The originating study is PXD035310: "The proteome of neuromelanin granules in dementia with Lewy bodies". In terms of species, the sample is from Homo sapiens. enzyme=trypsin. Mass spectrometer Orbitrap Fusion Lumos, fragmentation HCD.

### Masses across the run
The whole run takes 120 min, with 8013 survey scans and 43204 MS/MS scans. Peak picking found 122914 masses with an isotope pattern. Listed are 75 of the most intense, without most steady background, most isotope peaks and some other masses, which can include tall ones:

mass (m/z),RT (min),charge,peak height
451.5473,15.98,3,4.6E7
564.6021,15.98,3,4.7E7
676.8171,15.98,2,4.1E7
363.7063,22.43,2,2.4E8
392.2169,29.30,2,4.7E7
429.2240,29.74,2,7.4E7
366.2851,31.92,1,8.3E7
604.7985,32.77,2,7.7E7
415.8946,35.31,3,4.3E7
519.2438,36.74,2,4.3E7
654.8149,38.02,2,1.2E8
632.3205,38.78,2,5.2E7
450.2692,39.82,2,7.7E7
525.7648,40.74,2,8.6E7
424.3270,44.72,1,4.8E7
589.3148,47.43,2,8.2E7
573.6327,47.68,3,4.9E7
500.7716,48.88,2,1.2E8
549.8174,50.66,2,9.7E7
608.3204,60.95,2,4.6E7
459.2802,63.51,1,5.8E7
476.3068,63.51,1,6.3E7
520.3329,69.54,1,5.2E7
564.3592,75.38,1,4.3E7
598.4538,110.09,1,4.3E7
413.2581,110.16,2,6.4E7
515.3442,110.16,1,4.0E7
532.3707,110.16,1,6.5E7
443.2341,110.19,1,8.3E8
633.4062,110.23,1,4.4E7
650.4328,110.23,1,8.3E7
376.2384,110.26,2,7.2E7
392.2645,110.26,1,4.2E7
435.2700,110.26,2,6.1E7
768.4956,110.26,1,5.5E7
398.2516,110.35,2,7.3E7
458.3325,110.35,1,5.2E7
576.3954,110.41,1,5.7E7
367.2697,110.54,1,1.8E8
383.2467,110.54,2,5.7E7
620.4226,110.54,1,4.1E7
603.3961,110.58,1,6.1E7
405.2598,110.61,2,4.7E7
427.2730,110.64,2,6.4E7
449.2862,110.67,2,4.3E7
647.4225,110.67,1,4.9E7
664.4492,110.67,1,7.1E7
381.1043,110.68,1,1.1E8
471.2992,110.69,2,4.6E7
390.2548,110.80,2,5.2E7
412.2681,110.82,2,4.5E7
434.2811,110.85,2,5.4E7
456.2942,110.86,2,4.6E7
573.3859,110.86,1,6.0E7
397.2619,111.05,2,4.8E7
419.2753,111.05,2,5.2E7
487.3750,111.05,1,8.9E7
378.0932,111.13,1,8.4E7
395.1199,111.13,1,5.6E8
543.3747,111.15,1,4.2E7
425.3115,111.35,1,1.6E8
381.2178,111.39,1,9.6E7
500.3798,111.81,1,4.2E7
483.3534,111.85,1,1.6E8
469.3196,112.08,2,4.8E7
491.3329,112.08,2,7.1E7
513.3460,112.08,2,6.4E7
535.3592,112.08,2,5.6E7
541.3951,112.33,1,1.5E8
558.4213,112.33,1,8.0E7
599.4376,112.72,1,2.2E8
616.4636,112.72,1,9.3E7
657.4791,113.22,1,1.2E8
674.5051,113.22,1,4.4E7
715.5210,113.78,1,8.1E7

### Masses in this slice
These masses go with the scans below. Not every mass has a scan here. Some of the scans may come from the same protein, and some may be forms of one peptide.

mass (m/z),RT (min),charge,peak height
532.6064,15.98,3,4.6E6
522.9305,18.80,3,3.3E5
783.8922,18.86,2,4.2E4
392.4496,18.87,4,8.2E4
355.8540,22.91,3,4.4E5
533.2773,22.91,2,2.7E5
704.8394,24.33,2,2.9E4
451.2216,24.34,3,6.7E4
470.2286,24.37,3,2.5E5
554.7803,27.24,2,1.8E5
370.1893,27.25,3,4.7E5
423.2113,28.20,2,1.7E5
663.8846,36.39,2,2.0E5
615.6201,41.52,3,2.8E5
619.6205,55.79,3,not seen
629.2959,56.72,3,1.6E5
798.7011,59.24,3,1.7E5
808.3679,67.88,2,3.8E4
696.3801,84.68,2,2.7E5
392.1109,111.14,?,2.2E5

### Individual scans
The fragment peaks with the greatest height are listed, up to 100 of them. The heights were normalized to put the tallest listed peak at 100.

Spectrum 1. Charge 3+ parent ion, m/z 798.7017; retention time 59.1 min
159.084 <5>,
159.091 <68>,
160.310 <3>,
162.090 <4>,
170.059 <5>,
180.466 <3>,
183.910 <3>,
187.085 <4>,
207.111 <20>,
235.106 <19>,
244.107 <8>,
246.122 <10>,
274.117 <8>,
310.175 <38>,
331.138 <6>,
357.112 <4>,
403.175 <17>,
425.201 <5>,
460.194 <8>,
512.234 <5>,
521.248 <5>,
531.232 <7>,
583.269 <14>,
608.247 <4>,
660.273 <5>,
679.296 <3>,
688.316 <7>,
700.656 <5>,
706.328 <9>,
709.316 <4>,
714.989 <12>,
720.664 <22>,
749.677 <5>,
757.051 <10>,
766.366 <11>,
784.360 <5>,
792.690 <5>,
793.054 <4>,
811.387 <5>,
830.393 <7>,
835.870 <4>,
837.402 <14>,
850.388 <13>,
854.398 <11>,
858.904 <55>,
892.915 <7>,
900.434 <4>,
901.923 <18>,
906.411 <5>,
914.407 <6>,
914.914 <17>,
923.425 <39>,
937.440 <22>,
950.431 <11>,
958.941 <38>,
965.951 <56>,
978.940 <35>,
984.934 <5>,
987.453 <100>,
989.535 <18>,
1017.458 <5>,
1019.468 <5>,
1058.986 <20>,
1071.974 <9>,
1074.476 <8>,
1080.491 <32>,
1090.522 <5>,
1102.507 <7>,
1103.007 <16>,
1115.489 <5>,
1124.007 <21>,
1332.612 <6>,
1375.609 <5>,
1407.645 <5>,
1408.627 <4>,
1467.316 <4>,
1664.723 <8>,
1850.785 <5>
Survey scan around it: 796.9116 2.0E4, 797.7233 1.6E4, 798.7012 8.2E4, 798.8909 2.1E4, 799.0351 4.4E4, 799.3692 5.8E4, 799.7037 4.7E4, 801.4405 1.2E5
Peak identities:
y2 310.18
y3 425.20
y4 512.23
y5 583.27
y8 854.40
y9 1017.46
y10 1074.48
y13 1375.61
y13++ 688.32
y14++ 766.37
y15++ 830.39
y16++ 858.90
y17++ 923.43
y18++ 958.94
y19++ 987.45
y20++ 1080.49
y20+++ 720.66
y21++ 1124.01
y21+++ 749.68
b2 235.11
b9 1019.47
b17++ 906.41
y16-NH3++ 850.39
y17-NH3++ 914.91
y18-NH3++ 950.43
y19-NH3++ 978.94
y20-NH3++ 1071.97
b3-H2O 403.18
b4-H2O 460.19
b5-H2O 531.23
b6-H2O 660.27
b21-H2O++ 1115.49
a2 207.11
precursor-H2O+++ 792.69
internal WG 244.11
internal SW-CO 246.12
internal SW 274.12
internal SWG 331.14
imm. W 159.09
Suggested sequence: FSWGAEGQRPGFGYGGR(+0.98)ASDYK (fairly confident, 85%); alternatively none of these (doubtful, 15%)

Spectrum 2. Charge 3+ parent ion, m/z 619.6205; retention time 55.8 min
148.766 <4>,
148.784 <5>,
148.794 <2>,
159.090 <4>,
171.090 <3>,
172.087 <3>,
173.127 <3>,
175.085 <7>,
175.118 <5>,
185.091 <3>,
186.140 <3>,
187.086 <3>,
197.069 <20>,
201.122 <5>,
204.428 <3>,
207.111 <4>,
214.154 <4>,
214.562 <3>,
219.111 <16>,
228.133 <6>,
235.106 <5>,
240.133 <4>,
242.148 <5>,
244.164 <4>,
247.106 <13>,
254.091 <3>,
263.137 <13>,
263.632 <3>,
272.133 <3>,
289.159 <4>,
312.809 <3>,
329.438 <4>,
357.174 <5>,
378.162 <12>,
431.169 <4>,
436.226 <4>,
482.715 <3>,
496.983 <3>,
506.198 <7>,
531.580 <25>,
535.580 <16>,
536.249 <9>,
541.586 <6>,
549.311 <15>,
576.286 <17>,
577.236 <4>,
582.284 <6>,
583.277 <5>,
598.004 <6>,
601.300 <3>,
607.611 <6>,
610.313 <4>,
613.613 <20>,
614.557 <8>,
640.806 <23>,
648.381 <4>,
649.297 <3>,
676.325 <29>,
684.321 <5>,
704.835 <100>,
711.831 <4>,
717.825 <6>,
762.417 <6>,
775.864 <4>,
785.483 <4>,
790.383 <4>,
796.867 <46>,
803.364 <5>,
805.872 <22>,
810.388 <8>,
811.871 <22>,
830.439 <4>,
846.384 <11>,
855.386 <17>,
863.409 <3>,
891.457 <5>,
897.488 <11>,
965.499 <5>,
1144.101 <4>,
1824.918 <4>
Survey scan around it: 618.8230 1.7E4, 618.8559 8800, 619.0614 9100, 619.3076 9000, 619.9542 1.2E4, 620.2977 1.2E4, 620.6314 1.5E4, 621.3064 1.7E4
Peak identities: nothing assigned
Suggested sequence: unknown

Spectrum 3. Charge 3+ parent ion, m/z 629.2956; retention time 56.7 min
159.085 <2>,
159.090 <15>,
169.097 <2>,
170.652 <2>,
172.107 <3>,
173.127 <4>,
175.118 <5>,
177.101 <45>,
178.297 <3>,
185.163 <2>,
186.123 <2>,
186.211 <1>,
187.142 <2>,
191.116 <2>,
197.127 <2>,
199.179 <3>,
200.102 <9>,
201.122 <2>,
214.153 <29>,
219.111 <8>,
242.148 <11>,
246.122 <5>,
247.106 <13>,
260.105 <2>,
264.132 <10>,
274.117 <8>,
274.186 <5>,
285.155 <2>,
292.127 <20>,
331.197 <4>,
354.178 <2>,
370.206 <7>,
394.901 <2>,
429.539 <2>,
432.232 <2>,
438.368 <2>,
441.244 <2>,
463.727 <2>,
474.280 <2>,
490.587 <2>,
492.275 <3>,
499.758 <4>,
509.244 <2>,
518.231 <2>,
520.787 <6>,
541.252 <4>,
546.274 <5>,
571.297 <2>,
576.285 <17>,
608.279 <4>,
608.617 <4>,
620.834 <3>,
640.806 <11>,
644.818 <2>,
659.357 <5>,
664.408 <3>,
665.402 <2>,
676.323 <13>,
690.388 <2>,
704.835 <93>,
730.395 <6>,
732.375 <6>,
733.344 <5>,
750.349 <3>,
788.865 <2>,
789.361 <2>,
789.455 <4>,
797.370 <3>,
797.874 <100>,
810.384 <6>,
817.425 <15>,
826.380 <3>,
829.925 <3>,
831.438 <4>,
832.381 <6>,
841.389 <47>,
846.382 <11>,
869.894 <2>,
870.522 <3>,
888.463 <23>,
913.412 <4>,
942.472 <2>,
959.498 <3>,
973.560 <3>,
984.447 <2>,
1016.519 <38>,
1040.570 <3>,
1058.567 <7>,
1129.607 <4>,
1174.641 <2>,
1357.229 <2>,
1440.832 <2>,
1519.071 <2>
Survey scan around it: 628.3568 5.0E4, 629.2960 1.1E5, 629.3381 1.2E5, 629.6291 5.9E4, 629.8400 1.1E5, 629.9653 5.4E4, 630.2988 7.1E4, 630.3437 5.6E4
Peak identities: nothing assigned
Suggested sequence: no peptide assigned

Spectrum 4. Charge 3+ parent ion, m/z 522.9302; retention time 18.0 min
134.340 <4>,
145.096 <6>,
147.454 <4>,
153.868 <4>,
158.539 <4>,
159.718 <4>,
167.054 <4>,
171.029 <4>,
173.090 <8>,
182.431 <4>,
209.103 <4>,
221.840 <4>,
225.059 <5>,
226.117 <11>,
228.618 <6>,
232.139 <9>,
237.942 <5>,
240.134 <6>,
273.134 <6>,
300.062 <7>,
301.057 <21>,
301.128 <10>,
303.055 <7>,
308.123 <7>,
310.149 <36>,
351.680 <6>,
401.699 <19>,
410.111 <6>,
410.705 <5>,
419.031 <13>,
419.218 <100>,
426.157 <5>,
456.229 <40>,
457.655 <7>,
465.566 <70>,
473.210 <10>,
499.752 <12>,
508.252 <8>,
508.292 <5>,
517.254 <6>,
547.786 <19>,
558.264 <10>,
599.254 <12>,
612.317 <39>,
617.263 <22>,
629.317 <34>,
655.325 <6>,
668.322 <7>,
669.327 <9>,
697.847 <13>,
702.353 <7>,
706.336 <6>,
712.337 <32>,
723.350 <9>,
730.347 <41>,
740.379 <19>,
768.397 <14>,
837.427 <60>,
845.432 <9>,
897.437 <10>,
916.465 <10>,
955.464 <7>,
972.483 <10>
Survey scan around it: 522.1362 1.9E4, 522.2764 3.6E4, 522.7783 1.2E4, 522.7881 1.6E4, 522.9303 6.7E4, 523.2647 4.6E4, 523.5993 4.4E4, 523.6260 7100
Peak identities:
y2 232.14
y4 456.23
y4++ 228.62
y5 612.32
y6 740.38
y7 837.43
y7++ 419.22
y10++ 547.79
y11++ 629.32
y12++ 697.85
y12+++ 465.57
b2 173.09
b3 310.15
b4 473.21
b6 617.26
b7 730.35
b9 955.46
b12++ 668.32
y6-NH3 723.35
y7-NH3++ 410.71
b6-H2O 599.25
b7-H2O 712.34
a2 145.10
a7 702.35
precursor-NH3+++ 517.25
internal AH 209.10
internal PQ 226.12
internal HY-CO 273.13
internal HY 301.13
internal YGS 308.12
Suggested sequence: TAHYGSLPQK(+27.99)SHGR (fairly confident, 90%)

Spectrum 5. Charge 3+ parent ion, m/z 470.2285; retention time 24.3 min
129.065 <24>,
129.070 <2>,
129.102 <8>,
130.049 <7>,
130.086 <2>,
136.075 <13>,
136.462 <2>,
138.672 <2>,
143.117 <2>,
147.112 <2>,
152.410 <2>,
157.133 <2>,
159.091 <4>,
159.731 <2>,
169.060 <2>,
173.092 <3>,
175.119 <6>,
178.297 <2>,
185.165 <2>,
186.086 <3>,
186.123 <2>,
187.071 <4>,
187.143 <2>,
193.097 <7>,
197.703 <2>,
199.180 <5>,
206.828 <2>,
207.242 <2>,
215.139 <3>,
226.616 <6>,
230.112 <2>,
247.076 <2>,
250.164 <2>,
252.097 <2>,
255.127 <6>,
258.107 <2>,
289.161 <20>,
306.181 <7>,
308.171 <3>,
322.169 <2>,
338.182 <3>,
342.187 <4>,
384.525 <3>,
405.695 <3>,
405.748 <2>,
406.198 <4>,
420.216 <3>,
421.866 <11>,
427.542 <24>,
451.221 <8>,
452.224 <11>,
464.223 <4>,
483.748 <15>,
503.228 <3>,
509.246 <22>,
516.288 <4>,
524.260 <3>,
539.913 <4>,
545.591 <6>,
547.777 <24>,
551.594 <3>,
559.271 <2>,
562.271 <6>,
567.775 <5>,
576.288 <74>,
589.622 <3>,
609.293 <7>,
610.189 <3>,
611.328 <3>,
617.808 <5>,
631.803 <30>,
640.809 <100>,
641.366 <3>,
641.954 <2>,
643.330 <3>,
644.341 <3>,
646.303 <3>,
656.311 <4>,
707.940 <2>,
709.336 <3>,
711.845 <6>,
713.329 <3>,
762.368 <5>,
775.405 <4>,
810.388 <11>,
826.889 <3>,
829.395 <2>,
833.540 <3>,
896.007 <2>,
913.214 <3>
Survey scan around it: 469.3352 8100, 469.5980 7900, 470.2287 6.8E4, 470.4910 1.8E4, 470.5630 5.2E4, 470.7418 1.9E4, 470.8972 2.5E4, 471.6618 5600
Peak identities:
y1 175.12
y3 289.16
y4 452.22
y4++ 226.62
y5 509.25
y5++ 255.13
y6 656.31
y7 713.33
y8 810.39
y8++ 405.70
y9++ 483.75
y10++ 547.78
y11++ 576.29
y11+++ 384.53
y12++ 640.81
y12+++ 427.54
y13+++ 451.22
b2 129.07
b3 258.11
y11-NH3++ 567.78
y12-H2O++ 631.80
a3 230.11
precursor-H2O+++ 464.22
internal EG-H2O 169.06
internal GQ 186.09
internal EG 187.07
internal GQR 342.19
imm. Y 136.08
Suggested sequence: GAEGQRPGFGYGGR (confident, 99%)

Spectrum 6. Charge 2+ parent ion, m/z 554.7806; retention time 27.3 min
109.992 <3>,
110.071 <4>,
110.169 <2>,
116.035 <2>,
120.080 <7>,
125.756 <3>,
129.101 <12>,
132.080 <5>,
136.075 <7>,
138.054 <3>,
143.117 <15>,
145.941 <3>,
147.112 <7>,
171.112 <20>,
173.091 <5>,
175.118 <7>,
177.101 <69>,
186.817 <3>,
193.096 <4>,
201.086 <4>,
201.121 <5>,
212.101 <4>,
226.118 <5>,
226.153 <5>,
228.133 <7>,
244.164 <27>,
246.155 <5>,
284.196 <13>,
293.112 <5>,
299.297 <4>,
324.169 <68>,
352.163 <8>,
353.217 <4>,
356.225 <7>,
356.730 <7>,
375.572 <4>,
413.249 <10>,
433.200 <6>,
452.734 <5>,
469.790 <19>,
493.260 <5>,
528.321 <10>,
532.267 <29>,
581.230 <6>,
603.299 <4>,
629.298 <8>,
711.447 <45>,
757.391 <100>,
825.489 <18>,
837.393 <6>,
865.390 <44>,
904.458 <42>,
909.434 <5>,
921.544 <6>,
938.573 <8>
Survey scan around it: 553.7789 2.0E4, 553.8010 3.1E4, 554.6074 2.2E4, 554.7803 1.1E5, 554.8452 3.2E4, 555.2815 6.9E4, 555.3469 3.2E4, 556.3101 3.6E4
Peak identities:
y1 147.11
y2 244.16
y5 528.32
y8 757.39
y9 904.46
y9++ 452.73
b2 352.16
b5 581.23
b8 865.39
b8++ 433.20
y1-H2O 129.10
y2-H2O 226.15
a1 177.10
a2 324.17
a8 837.39
internal GAP 226.12
imm. F 120.08
Suggested sequence: (+57.02)-FFGGDRGAPK (fairly confident, 85%); alternatively none of these (doubtful, 15%)

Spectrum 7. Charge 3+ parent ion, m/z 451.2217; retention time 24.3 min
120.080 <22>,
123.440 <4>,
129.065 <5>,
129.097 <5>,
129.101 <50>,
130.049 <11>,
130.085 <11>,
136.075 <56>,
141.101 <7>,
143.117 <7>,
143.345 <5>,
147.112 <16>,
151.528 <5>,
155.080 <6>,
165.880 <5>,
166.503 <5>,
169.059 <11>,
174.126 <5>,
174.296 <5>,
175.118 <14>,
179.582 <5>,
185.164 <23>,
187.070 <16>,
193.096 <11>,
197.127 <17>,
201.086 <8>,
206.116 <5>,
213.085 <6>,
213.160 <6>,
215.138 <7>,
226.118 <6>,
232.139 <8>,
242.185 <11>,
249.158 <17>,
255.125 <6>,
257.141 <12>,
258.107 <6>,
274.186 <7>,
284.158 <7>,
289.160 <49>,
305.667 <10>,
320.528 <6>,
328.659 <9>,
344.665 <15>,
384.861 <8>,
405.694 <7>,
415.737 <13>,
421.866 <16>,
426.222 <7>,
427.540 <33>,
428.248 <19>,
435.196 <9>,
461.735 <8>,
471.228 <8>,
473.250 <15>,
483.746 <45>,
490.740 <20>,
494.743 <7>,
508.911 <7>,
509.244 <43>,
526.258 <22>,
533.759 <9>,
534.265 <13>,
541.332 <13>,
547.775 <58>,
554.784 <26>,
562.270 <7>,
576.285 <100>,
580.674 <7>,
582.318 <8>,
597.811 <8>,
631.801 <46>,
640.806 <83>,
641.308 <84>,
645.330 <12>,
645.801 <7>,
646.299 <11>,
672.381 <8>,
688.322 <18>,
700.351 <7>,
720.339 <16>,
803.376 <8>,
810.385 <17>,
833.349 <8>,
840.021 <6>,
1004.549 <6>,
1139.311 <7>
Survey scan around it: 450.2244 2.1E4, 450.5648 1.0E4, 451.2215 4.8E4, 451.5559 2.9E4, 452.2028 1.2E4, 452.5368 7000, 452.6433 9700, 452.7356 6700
Against scan 5, this peptide measures about 57.02 Da lighter. The two peak together, so the shorter may have broken off the longer in the ion source. Recurring here: that scan's y5++, y8, y8++, y9++, y10++, y11++, y12++ and y12+++. Shifted by that mass: that scan's b3 to 201.09 (b2 here).
Peak identities:
y1 175.12
y2 232.14
y3 289.16
y5 509.24
y5++ 255.13
y6++ 328.66
y8 810.39
y8++ 405.69
y9++ 483.75
y10++ 547.78
y11++ 576.29
y12++ 640.81
y12+++ 427.54
b2 201.09
b3 258.11
y4-NH3 435.20
y12-H2O++ 631.80
internal PG 155.08
internal EG-H2O 169.06
internal EG 187.07
internal EGQR 471.23
imm. F 120.08
imm. Y 136.08
y12++ 13C 641.31
Suggested sequence: AEGQRPGFGYGGR (confident, 99%)

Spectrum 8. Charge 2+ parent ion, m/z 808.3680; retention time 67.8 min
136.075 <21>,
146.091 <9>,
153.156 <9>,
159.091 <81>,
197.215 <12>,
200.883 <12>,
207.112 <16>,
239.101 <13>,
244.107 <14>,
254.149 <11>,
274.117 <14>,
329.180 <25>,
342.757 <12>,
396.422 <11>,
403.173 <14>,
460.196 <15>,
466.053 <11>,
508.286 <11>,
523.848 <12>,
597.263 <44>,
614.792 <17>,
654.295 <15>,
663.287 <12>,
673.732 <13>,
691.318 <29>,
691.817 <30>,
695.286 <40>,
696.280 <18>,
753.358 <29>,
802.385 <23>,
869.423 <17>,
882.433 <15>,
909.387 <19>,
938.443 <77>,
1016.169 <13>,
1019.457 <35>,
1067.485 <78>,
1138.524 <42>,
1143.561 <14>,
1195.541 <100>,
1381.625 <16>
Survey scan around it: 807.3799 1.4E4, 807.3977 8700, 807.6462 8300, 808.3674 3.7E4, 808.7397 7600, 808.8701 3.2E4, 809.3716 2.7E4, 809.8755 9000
Relative to scan 1, the neutral mass is about 778.36 Da lighter. Shared peaks include that scan's b9. Shifted by that mass, divided by the ion's charge: that scan's y9 to 239.10 (y2 here), y20++ to 691.32 (y13++ here).
Peak identities:
y2 239.10
y6 597.26
y7 753.36
y9 938.44
y10 1067.49
y11 1138.52
y12 1195.54
y13 1381.63
y13++ 691.32
b9 1019.46
b3-H2O 403.17
b4-H2O 460.20
a2 207.11
internal WG 244.11
internal SW 274.12
imm. Y 136.08
imm. W 159.09
y13++ 13C 691.82
Suggested sequence: FSWGAEGQRPGFGYG (confident, 99%)

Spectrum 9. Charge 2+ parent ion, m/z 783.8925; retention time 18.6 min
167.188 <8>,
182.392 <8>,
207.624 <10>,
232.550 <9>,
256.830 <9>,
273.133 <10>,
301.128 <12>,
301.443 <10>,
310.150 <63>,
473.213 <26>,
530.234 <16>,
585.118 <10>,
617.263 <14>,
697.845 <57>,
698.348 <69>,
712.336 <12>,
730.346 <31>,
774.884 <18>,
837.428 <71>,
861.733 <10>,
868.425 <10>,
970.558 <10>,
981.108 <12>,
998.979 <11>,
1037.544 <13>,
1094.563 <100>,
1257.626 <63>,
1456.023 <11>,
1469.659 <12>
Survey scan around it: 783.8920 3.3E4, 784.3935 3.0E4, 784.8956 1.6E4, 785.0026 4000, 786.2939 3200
Peak identities:
y7 837.43
y9 1037.54
y10 1094.56
y11 1257.63
y12++ 697.85
b3 310.15
b4 473.21
b5 530.23
b6 617.26
b7 730.35
b7-H2O 712.34
precursor-H2O++ 774.88
internal HY-CO 273.13
internal HY 301.13
y12++ 13C 698.35
Suggested sequence: TAHYGSLPQK(+27.99)SHGR (doubtful, 35%); alternatively none of these (leaning, 65%)

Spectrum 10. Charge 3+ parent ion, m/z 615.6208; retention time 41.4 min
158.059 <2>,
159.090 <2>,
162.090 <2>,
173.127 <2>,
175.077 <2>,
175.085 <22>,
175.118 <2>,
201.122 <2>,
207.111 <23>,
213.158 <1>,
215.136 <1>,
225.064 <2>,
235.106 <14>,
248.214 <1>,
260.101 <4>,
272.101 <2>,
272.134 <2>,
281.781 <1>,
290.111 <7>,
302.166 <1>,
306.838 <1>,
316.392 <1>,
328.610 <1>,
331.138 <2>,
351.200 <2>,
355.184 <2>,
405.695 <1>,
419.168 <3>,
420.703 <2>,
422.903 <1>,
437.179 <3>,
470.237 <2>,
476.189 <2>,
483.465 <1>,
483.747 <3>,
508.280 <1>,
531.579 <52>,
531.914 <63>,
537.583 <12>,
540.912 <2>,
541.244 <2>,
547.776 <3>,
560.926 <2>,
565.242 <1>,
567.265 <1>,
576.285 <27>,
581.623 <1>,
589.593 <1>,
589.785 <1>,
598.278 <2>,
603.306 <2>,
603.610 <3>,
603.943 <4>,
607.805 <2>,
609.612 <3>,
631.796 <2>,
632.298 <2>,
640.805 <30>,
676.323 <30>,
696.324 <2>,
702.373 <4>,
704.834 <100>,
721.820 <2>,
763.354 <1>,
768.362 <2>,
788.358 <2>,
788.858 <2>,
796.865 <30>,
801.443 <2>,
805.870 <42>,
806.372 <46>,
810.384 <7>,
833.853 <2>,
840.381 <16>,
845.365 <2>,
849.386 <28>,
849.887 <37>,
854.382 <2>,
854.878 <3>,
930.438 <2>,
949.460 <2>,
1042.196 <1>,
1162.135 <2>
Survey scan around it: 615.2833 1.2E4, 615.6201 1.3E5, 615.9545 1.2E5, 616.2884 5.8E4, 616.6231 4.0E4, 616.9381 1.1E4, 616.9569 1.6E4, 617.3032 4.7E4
Relative to scan 5, the neutral mass is about 436.18 Da heavier. Shared peaks include that scan's y1, y8, y8++, y9++, y10++, y11++ and y12++. Moved by the same mass: scan 5's b2 to 565.24 (b5 here).
Peak identities:
y1 175.12
y8 810.38
y8++ 405.70
y9++ 483.75
y10++ 547.78
y11++ 576.29
y12++ 640.81
y13++ 676.32
y14++ 704.83
y15++ 805.87
y15+++ 537.58
y16++ 849.39
b2 235.11
b3 437.18
b5 565.24
y3-NH3 272.13
y9-NH3 949.46
y12-H2O++ 631.80
y12-NH3++ 632.30
y14-NH3++ 696.32
y15-H2O++ 796.87
y16-H2O++ 840.38
b3-H2O 419.17
b4-H2O 476.19
a2 207.11
precursor-H2O+++ 609.61
internal W(+15.99)G 260.10
internal SW(+15.99)-H2O 272.10
internal SW(+15.99) 290.11
internal W(+15.99)GA 331.14
imm. W 159.09
y15++ 13C 806.37
y16++ 13C 849.89
Suggested sequence: FSW(+15.99)GAEGQRPGFGYGGR (fairly confident, 90%)

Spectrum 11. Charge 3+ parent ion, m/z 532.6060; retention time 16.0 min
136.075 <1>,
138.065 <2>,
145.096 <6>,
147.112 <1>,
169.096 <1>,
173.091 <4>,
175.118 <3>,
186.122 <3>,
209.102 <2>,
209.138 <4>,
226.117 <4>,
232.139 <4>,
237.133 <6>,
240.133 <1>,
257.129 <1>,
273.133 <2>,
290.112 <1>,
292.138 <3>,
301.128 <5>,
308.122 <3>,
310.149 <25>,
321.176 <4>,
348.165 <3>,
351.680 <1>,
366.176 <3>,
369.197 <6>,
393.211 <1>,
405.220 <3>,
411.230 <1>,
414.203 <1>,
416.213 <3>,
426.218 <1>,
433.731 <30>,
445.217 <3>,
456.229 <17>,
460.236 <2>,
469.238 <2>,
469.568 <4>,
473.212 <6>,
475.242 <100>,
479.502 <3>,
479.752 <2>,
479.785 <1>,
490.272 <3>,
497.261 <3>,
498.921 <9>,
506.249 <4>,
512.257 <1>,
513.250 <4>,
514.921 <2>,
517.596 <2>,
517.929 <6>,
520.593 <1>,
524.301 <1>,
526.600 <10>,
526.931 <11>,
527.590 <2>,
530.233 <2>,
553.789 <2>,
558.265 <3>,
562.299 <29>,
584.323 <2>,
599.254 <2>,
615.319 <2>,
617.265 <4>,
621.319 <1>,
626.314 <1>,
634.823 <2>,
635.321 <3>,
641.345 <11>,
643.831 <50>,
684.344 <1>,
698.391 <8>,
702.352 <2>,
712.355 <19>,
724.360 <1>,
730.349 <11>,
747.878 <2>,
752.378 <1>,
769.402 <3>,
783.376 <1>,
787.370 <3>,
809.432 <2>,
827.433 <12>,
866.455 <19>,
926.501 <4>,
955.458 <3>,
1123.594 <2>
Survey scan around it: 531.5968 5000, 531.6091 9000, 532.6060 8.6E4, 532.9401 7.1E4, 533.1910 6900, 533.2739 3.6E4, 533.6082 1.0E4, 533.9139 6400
Against scan 4, the neutral mass is about 29.03 Da heavier. Recurring here: scan 4's b2, b3, b4, b6, b7, b9 and y2. Shifted by that mass, divided by the ion's charge: that scan's y5 to 641.35, y6 to 769.40, y7 to 866.46, y7++ to 433.73, y10++ to 562.30.
Peak identities:
y1 175.12
y2 232.14
y3 426.22
y4 513.25
y4++ 257.13
y5 641.35
y5++ 321.18
y6 769.40
y7 866.46
y7++ 433.73
y8++ 490.27
y10 1123.59
y10++ 562.30
y11++ 643.83
y12++ 712.36
y12+++ 475.24
y13++ 747.88
y13+++ 498.92
b2 173.09
b3 310.15
b4 473.21
b5 530.23
b6 617.27
b7 730.35
b8++ 414.20
b9 955.46
y6-NH3 752.38
y10-NH3++ 553.79
y11-H2O++ 634.82
y11-NH3++ 635.32
b3-H2O 292.14
b6-H2O 599.25
a2 145.10
a4 445.22
a7 702.35
precursor-H2O+++ 526.60
precursor-NH3+++ 526.93
internal AH 209.10
internal PQ 226.12
internal HY-CO 273.13
internal YGS-H2O 290.11
internal HY 301.13
internal YGS 308.12
imm. Y 136.08
Suggested sequence: TAHYGSLPQKSH(+57.02)GR (leaning, 65%); alternatively TAHYGSLPQK(+57.02)SHGR (doubtful, 5%); alternatively none of these (doubtful, 30%)
Same sequence; the site is what is uncertain.

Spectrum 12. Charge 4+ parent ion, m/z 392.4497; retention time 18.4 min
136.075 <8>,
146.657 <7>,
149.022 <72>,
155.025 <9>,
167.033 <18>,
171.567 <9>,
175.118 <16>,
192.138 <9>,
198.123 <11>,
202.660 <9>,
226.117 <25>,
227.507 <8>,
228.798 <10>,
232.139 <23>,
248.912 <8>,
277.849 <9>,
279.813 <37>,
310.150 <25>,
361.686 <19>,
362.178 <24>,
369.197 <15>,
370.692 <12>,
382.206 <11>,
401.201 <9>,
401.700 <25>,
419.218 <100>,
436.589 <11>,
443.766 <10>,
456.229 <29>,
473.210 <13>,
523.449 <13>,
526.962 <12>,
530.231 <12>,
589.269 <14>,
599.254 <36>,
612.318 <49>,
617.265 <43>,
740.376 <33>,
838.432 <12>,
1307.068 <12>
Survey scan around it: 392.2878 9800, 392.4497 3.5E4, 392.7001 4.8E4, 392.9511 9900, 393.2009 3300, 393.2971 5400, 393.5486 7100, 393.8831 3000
Same neutral mass as scan 4, at another charge and at about the same time. Shared peaks include that scan's b3, b4, b6, y2, y4, y5, y6 and y7++.
Peak identities:
y1 175.12
y2 232.14
y3 369.20
y4 456.23
y5 612.32
y6 740.38
y6++ 370.69
y7++ 419.22
y7+++ 279.81
b3 310.15
b4 473.21
b5 530.23
b6 617.27
y6-H2O++ 361.69
y6-NH3++ 362.18
b6-H2O 599.25
a6 589.27
internal PQ-CO 198.12
internal PQ 226.12
internal PQK(+27.99) 382.21
imm. Y 136.08
Suggested sequence: TAHYGSLPQK(+27.99)SHGR (fairly confident, 90%)

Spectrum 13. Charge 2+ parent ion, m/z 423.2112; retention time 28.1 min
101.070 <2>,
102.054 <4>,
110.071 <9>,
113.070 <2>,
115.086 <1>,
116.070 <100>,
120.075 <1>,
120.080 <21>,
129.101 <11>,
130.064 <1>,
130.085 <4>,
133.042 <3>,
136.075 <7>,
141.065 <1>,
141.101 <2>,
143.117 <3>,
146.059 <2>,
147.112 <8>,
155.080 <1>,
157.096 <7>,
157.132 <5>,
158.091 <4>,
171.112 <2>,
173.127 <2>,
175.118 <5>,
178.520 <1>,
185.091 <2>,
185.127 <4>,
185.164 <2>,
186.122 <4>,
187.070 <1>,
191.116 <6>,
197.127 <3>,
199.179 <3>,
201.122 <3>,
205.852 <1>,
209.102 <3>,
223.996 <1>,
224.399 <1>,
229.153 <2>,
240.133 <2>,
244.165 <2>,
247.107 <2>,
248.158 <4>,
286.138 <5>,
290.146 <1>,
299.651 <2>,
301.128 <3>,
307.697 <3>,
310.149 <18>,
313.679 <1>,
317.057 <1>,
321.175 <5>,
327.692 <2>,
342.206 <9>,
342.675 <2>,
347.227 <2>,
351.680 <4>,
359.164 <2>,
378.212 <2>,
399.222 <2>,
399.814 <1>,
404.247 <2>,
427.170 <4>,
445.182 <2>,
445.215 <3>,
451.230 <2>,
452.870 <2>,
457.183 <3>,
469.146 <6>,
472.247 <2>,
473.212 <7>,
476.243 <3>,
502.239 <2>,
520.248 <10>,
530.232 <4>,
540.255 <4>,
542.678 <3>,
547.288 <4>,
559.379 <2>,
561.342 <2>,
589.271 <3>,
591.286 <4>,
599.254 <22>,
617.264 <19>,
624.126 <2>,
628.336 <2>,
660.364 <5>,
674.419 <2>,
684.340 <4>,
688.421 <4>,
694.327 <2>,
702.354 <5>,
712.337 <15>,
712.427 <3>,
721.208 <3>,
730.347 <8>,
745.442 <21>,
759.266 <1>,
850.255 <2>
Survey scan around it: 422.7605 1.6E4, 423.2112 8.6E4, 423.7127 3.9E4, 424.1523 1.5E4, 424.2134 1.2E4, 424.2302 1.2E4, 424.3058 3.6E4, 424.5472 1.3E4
Relative to scan 4, the neutral mass is about 721.36 Da lighter. The peaks in common include that scan's b3, b4, b6 and b7. Shifted by that mass: scan 4's y7 to 116.07 (y1 here).
Peak identities:
y1 116.07
y2 229.15
b3 310.15
b4 473.21
b5 530.23
b6 617.26
b7 730.35
b2-H2O 155.08
b6-H2O 599.25
b7-H2O 712.34
a4 445.22
a5 502.24
a6 589.27
a7 702.35
internal SL-CO 173.13
internal SL 201.12
internal AH 209.10
internal HY 301.13
internal HYGS 445.18
imm. H 110.07
imm. Y 136.08
Suggested sequence: TAHYGSLP (fairly confident, 95%)

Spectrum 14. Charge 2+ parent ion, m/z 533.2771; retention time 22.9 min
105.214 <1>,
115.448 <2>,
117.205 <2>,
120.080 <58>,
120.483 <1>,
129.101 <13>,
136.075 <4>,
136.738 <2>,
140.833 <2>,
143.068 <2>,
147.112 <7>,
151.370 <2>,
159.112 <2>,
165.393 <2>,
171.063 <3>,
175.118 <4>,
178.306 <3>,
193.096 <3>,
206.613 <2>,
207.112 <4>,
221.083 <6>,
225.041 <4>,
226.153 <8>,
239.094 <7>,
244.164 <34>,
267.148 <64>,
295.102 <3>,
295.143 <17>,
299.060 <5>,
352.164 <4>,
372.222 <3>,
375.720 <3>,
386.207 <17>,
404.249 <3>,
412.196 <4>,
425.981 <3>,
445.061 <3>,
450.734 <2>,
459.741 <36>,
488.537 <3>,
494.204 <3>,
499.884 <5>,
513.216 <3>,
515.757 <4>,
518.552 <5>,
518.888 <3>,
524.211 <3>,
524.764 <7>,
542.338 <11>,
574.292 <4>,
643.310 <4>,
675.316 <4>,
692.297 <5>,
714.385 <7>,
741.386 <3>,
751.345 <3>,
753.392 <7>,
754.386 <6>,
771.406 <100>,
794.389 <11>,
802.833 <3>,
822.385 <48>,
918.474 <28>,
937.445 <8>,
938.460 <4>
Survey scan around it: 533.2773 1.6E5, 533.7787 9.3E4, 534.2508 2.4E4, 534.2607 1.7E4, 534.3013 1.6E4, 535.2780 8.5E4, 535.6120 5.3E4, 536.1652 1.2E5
Compared with scan 6, the neutral mass is about 43.01 Da lighter. Recurring here: scan 6's y1 and y2. Shifted by that mass: scan 6's b8 to 822.39, y8 to 714.39 (y7 here).
Peak identities:
y1 147.11
y2 244.16
y4 372.22
y5 542.34
y7 714.39
y8 771.41
y8++ 386.21
y9 918.47
y9++ 459.74
b2 295.14
b3 352.16
b5 524.21
b7 751.35
b8 822.39
y1-H2O 129.10
y2-H2O 226.15
y8-H2O 753.39
y8-NH3 754.39
y9-H2O++ 450.73
a2 267.15
a8 794.39
precursor-NH3++ 524.76
imm. F 120.08
Suggested sequence: FFGGDR(+14.02)GAPK (fairly confident, 90%)

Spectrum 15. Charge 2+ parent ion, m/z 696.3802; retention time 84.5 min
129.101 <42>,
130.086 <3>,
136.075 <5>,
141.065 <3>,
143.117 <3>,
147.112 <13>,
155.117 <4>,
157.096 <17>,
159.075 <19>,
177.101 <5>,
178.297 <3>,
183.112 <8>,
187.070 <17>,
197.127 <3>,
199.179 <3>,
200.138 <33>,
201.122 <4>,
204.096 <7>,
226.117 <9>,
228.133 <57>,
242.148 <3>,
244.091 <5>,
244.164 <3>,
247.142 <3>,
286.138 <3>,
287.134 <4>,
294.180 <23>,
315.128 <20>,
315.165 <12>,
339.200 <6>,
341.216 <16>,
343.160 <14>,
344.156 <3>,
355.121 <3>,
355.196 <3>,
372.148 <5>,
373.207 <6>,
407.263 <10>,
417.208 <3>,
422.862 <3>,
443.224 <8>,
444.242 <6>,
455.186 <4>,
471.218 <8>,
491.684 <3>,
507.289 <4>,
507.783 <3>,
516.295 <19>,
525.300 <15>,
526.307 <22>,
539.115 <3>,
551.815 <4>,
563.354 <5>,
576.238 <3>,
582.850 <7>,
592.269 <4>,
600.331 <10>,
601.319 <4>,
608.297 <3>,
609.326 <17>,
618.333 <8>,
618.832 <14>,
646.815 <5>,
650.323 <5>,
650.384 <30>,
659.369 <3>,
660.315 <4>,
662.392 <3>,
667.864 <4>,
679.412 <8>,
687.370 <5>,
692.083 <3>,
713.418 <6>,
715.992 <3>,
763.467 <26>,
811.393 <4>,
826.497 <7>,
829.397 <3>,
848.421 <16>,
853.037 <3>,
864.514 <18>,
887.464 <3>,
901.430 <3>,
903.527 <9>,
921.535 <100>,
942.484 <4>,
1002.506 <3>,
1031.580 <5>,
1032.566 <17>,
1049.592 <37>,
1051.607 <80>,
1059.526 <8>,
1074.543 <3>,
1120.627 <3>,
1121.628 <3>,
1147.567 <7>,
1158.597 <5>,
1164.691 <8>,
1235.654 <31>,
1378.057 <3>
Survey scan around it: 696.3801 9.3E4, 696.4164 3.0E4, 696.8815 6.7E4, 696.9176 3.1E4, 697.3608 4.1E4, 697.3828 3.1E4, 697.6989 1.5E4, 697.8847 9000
Peak identities:
y1 147.11
y2 294.18
y3 407.26
y4 563.35
y5 650.38
y6 763.47
y7 864.51
y8 921.54
y9 1049.59
y9++ 525.30
y10 1120.63
y11 1235.65
y11++ 618.33
y12++ 667.86
b2 157.10
b4 343.16
b5 471.22
b9 829.40
y1-NH3 130.09
y8-H2O 903.53
y9-H2O 1031.58
y9-NH3 1032.57
y9-H2O++ 516.30
y10-H2O++ 551.82
y11-H2O++ 609.33
b9-H2O 811.39
a2 129.10
a4 315.17
a5 443.22
precursor-H2O++ 687.37
internal GT-H2O 141.07
internal GT 159.08
internal LS-H2O 183.11
internal DA 187.07
internal LS 201.12
internal VDA 286.14
internal QGT 287.13
internal DAQ 315.13
internal DAQG 372.15
y10 13C 1121.63
Suggested sequence: GVDAQGTLSK(+27.99)IFK (fairly confident, 90%)

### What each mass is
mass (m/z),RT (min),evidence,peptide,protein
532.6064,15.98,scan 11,TAHYGSLPQKSH(+57.02)GR (uncertain),"MBP, if the peptide is right"
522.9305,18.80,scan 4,TAHYGSLPQK(+27.99)SHGR,MBP
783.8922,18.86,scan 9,TAHYGSLPQK(+27.99)SHGR (only a guess),"MBP, if the peptide is right"
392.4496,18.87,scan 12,TAHYGSLPQK(+27.99)SHGR,MBP
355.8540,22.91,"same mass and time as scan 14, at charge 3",FFGGDR(+14.02)GAPK,MBP
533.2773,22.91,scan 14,FFGGDR(+14.02)GAPK,MBP
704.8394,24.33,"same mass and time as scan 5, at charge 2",GAEGQRPGFGYGGR,MBP
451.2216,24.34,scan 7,AEGQRPGFGYGGR,MBP
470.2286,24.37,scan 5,GAEGQRPGFGYGGR,MBP
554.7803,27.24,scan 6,(+57.02)-FFGGDRGAPK,MBP
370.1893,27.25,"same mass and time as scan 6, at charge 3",(+57.02)-FFGGDRGAPK,MBP
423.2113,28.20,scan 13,TAHYGSLP,MBP
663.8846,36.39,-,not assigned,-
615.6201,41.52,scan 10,FSW(+15.99)GAEGQRPGFGYGGR,MBP
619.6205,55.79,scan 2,not assigned,-
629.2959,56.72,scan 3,not assigned,-
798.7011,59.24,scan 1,FSWGAEGQRPGFGYGGR(+0.98)ASDYK,MBP
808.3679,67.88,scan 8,FSWGAEGQRPGFGYG,MBP
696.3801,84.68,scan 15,GVDAQGTLSK(+27.99)IFK,MBP
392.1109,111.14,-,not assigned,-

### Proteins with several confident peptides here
- Scans 1, 4, 5, 6, 7, 8, 10, 12, 13, 14 and 15: 9 peptides of Myelin basic protein (MBP, P02686). These scans cover residues 178-187, 200-213, 248-269 and 277-289 of its 304 residues. Scans 9 and 11 may belong here too.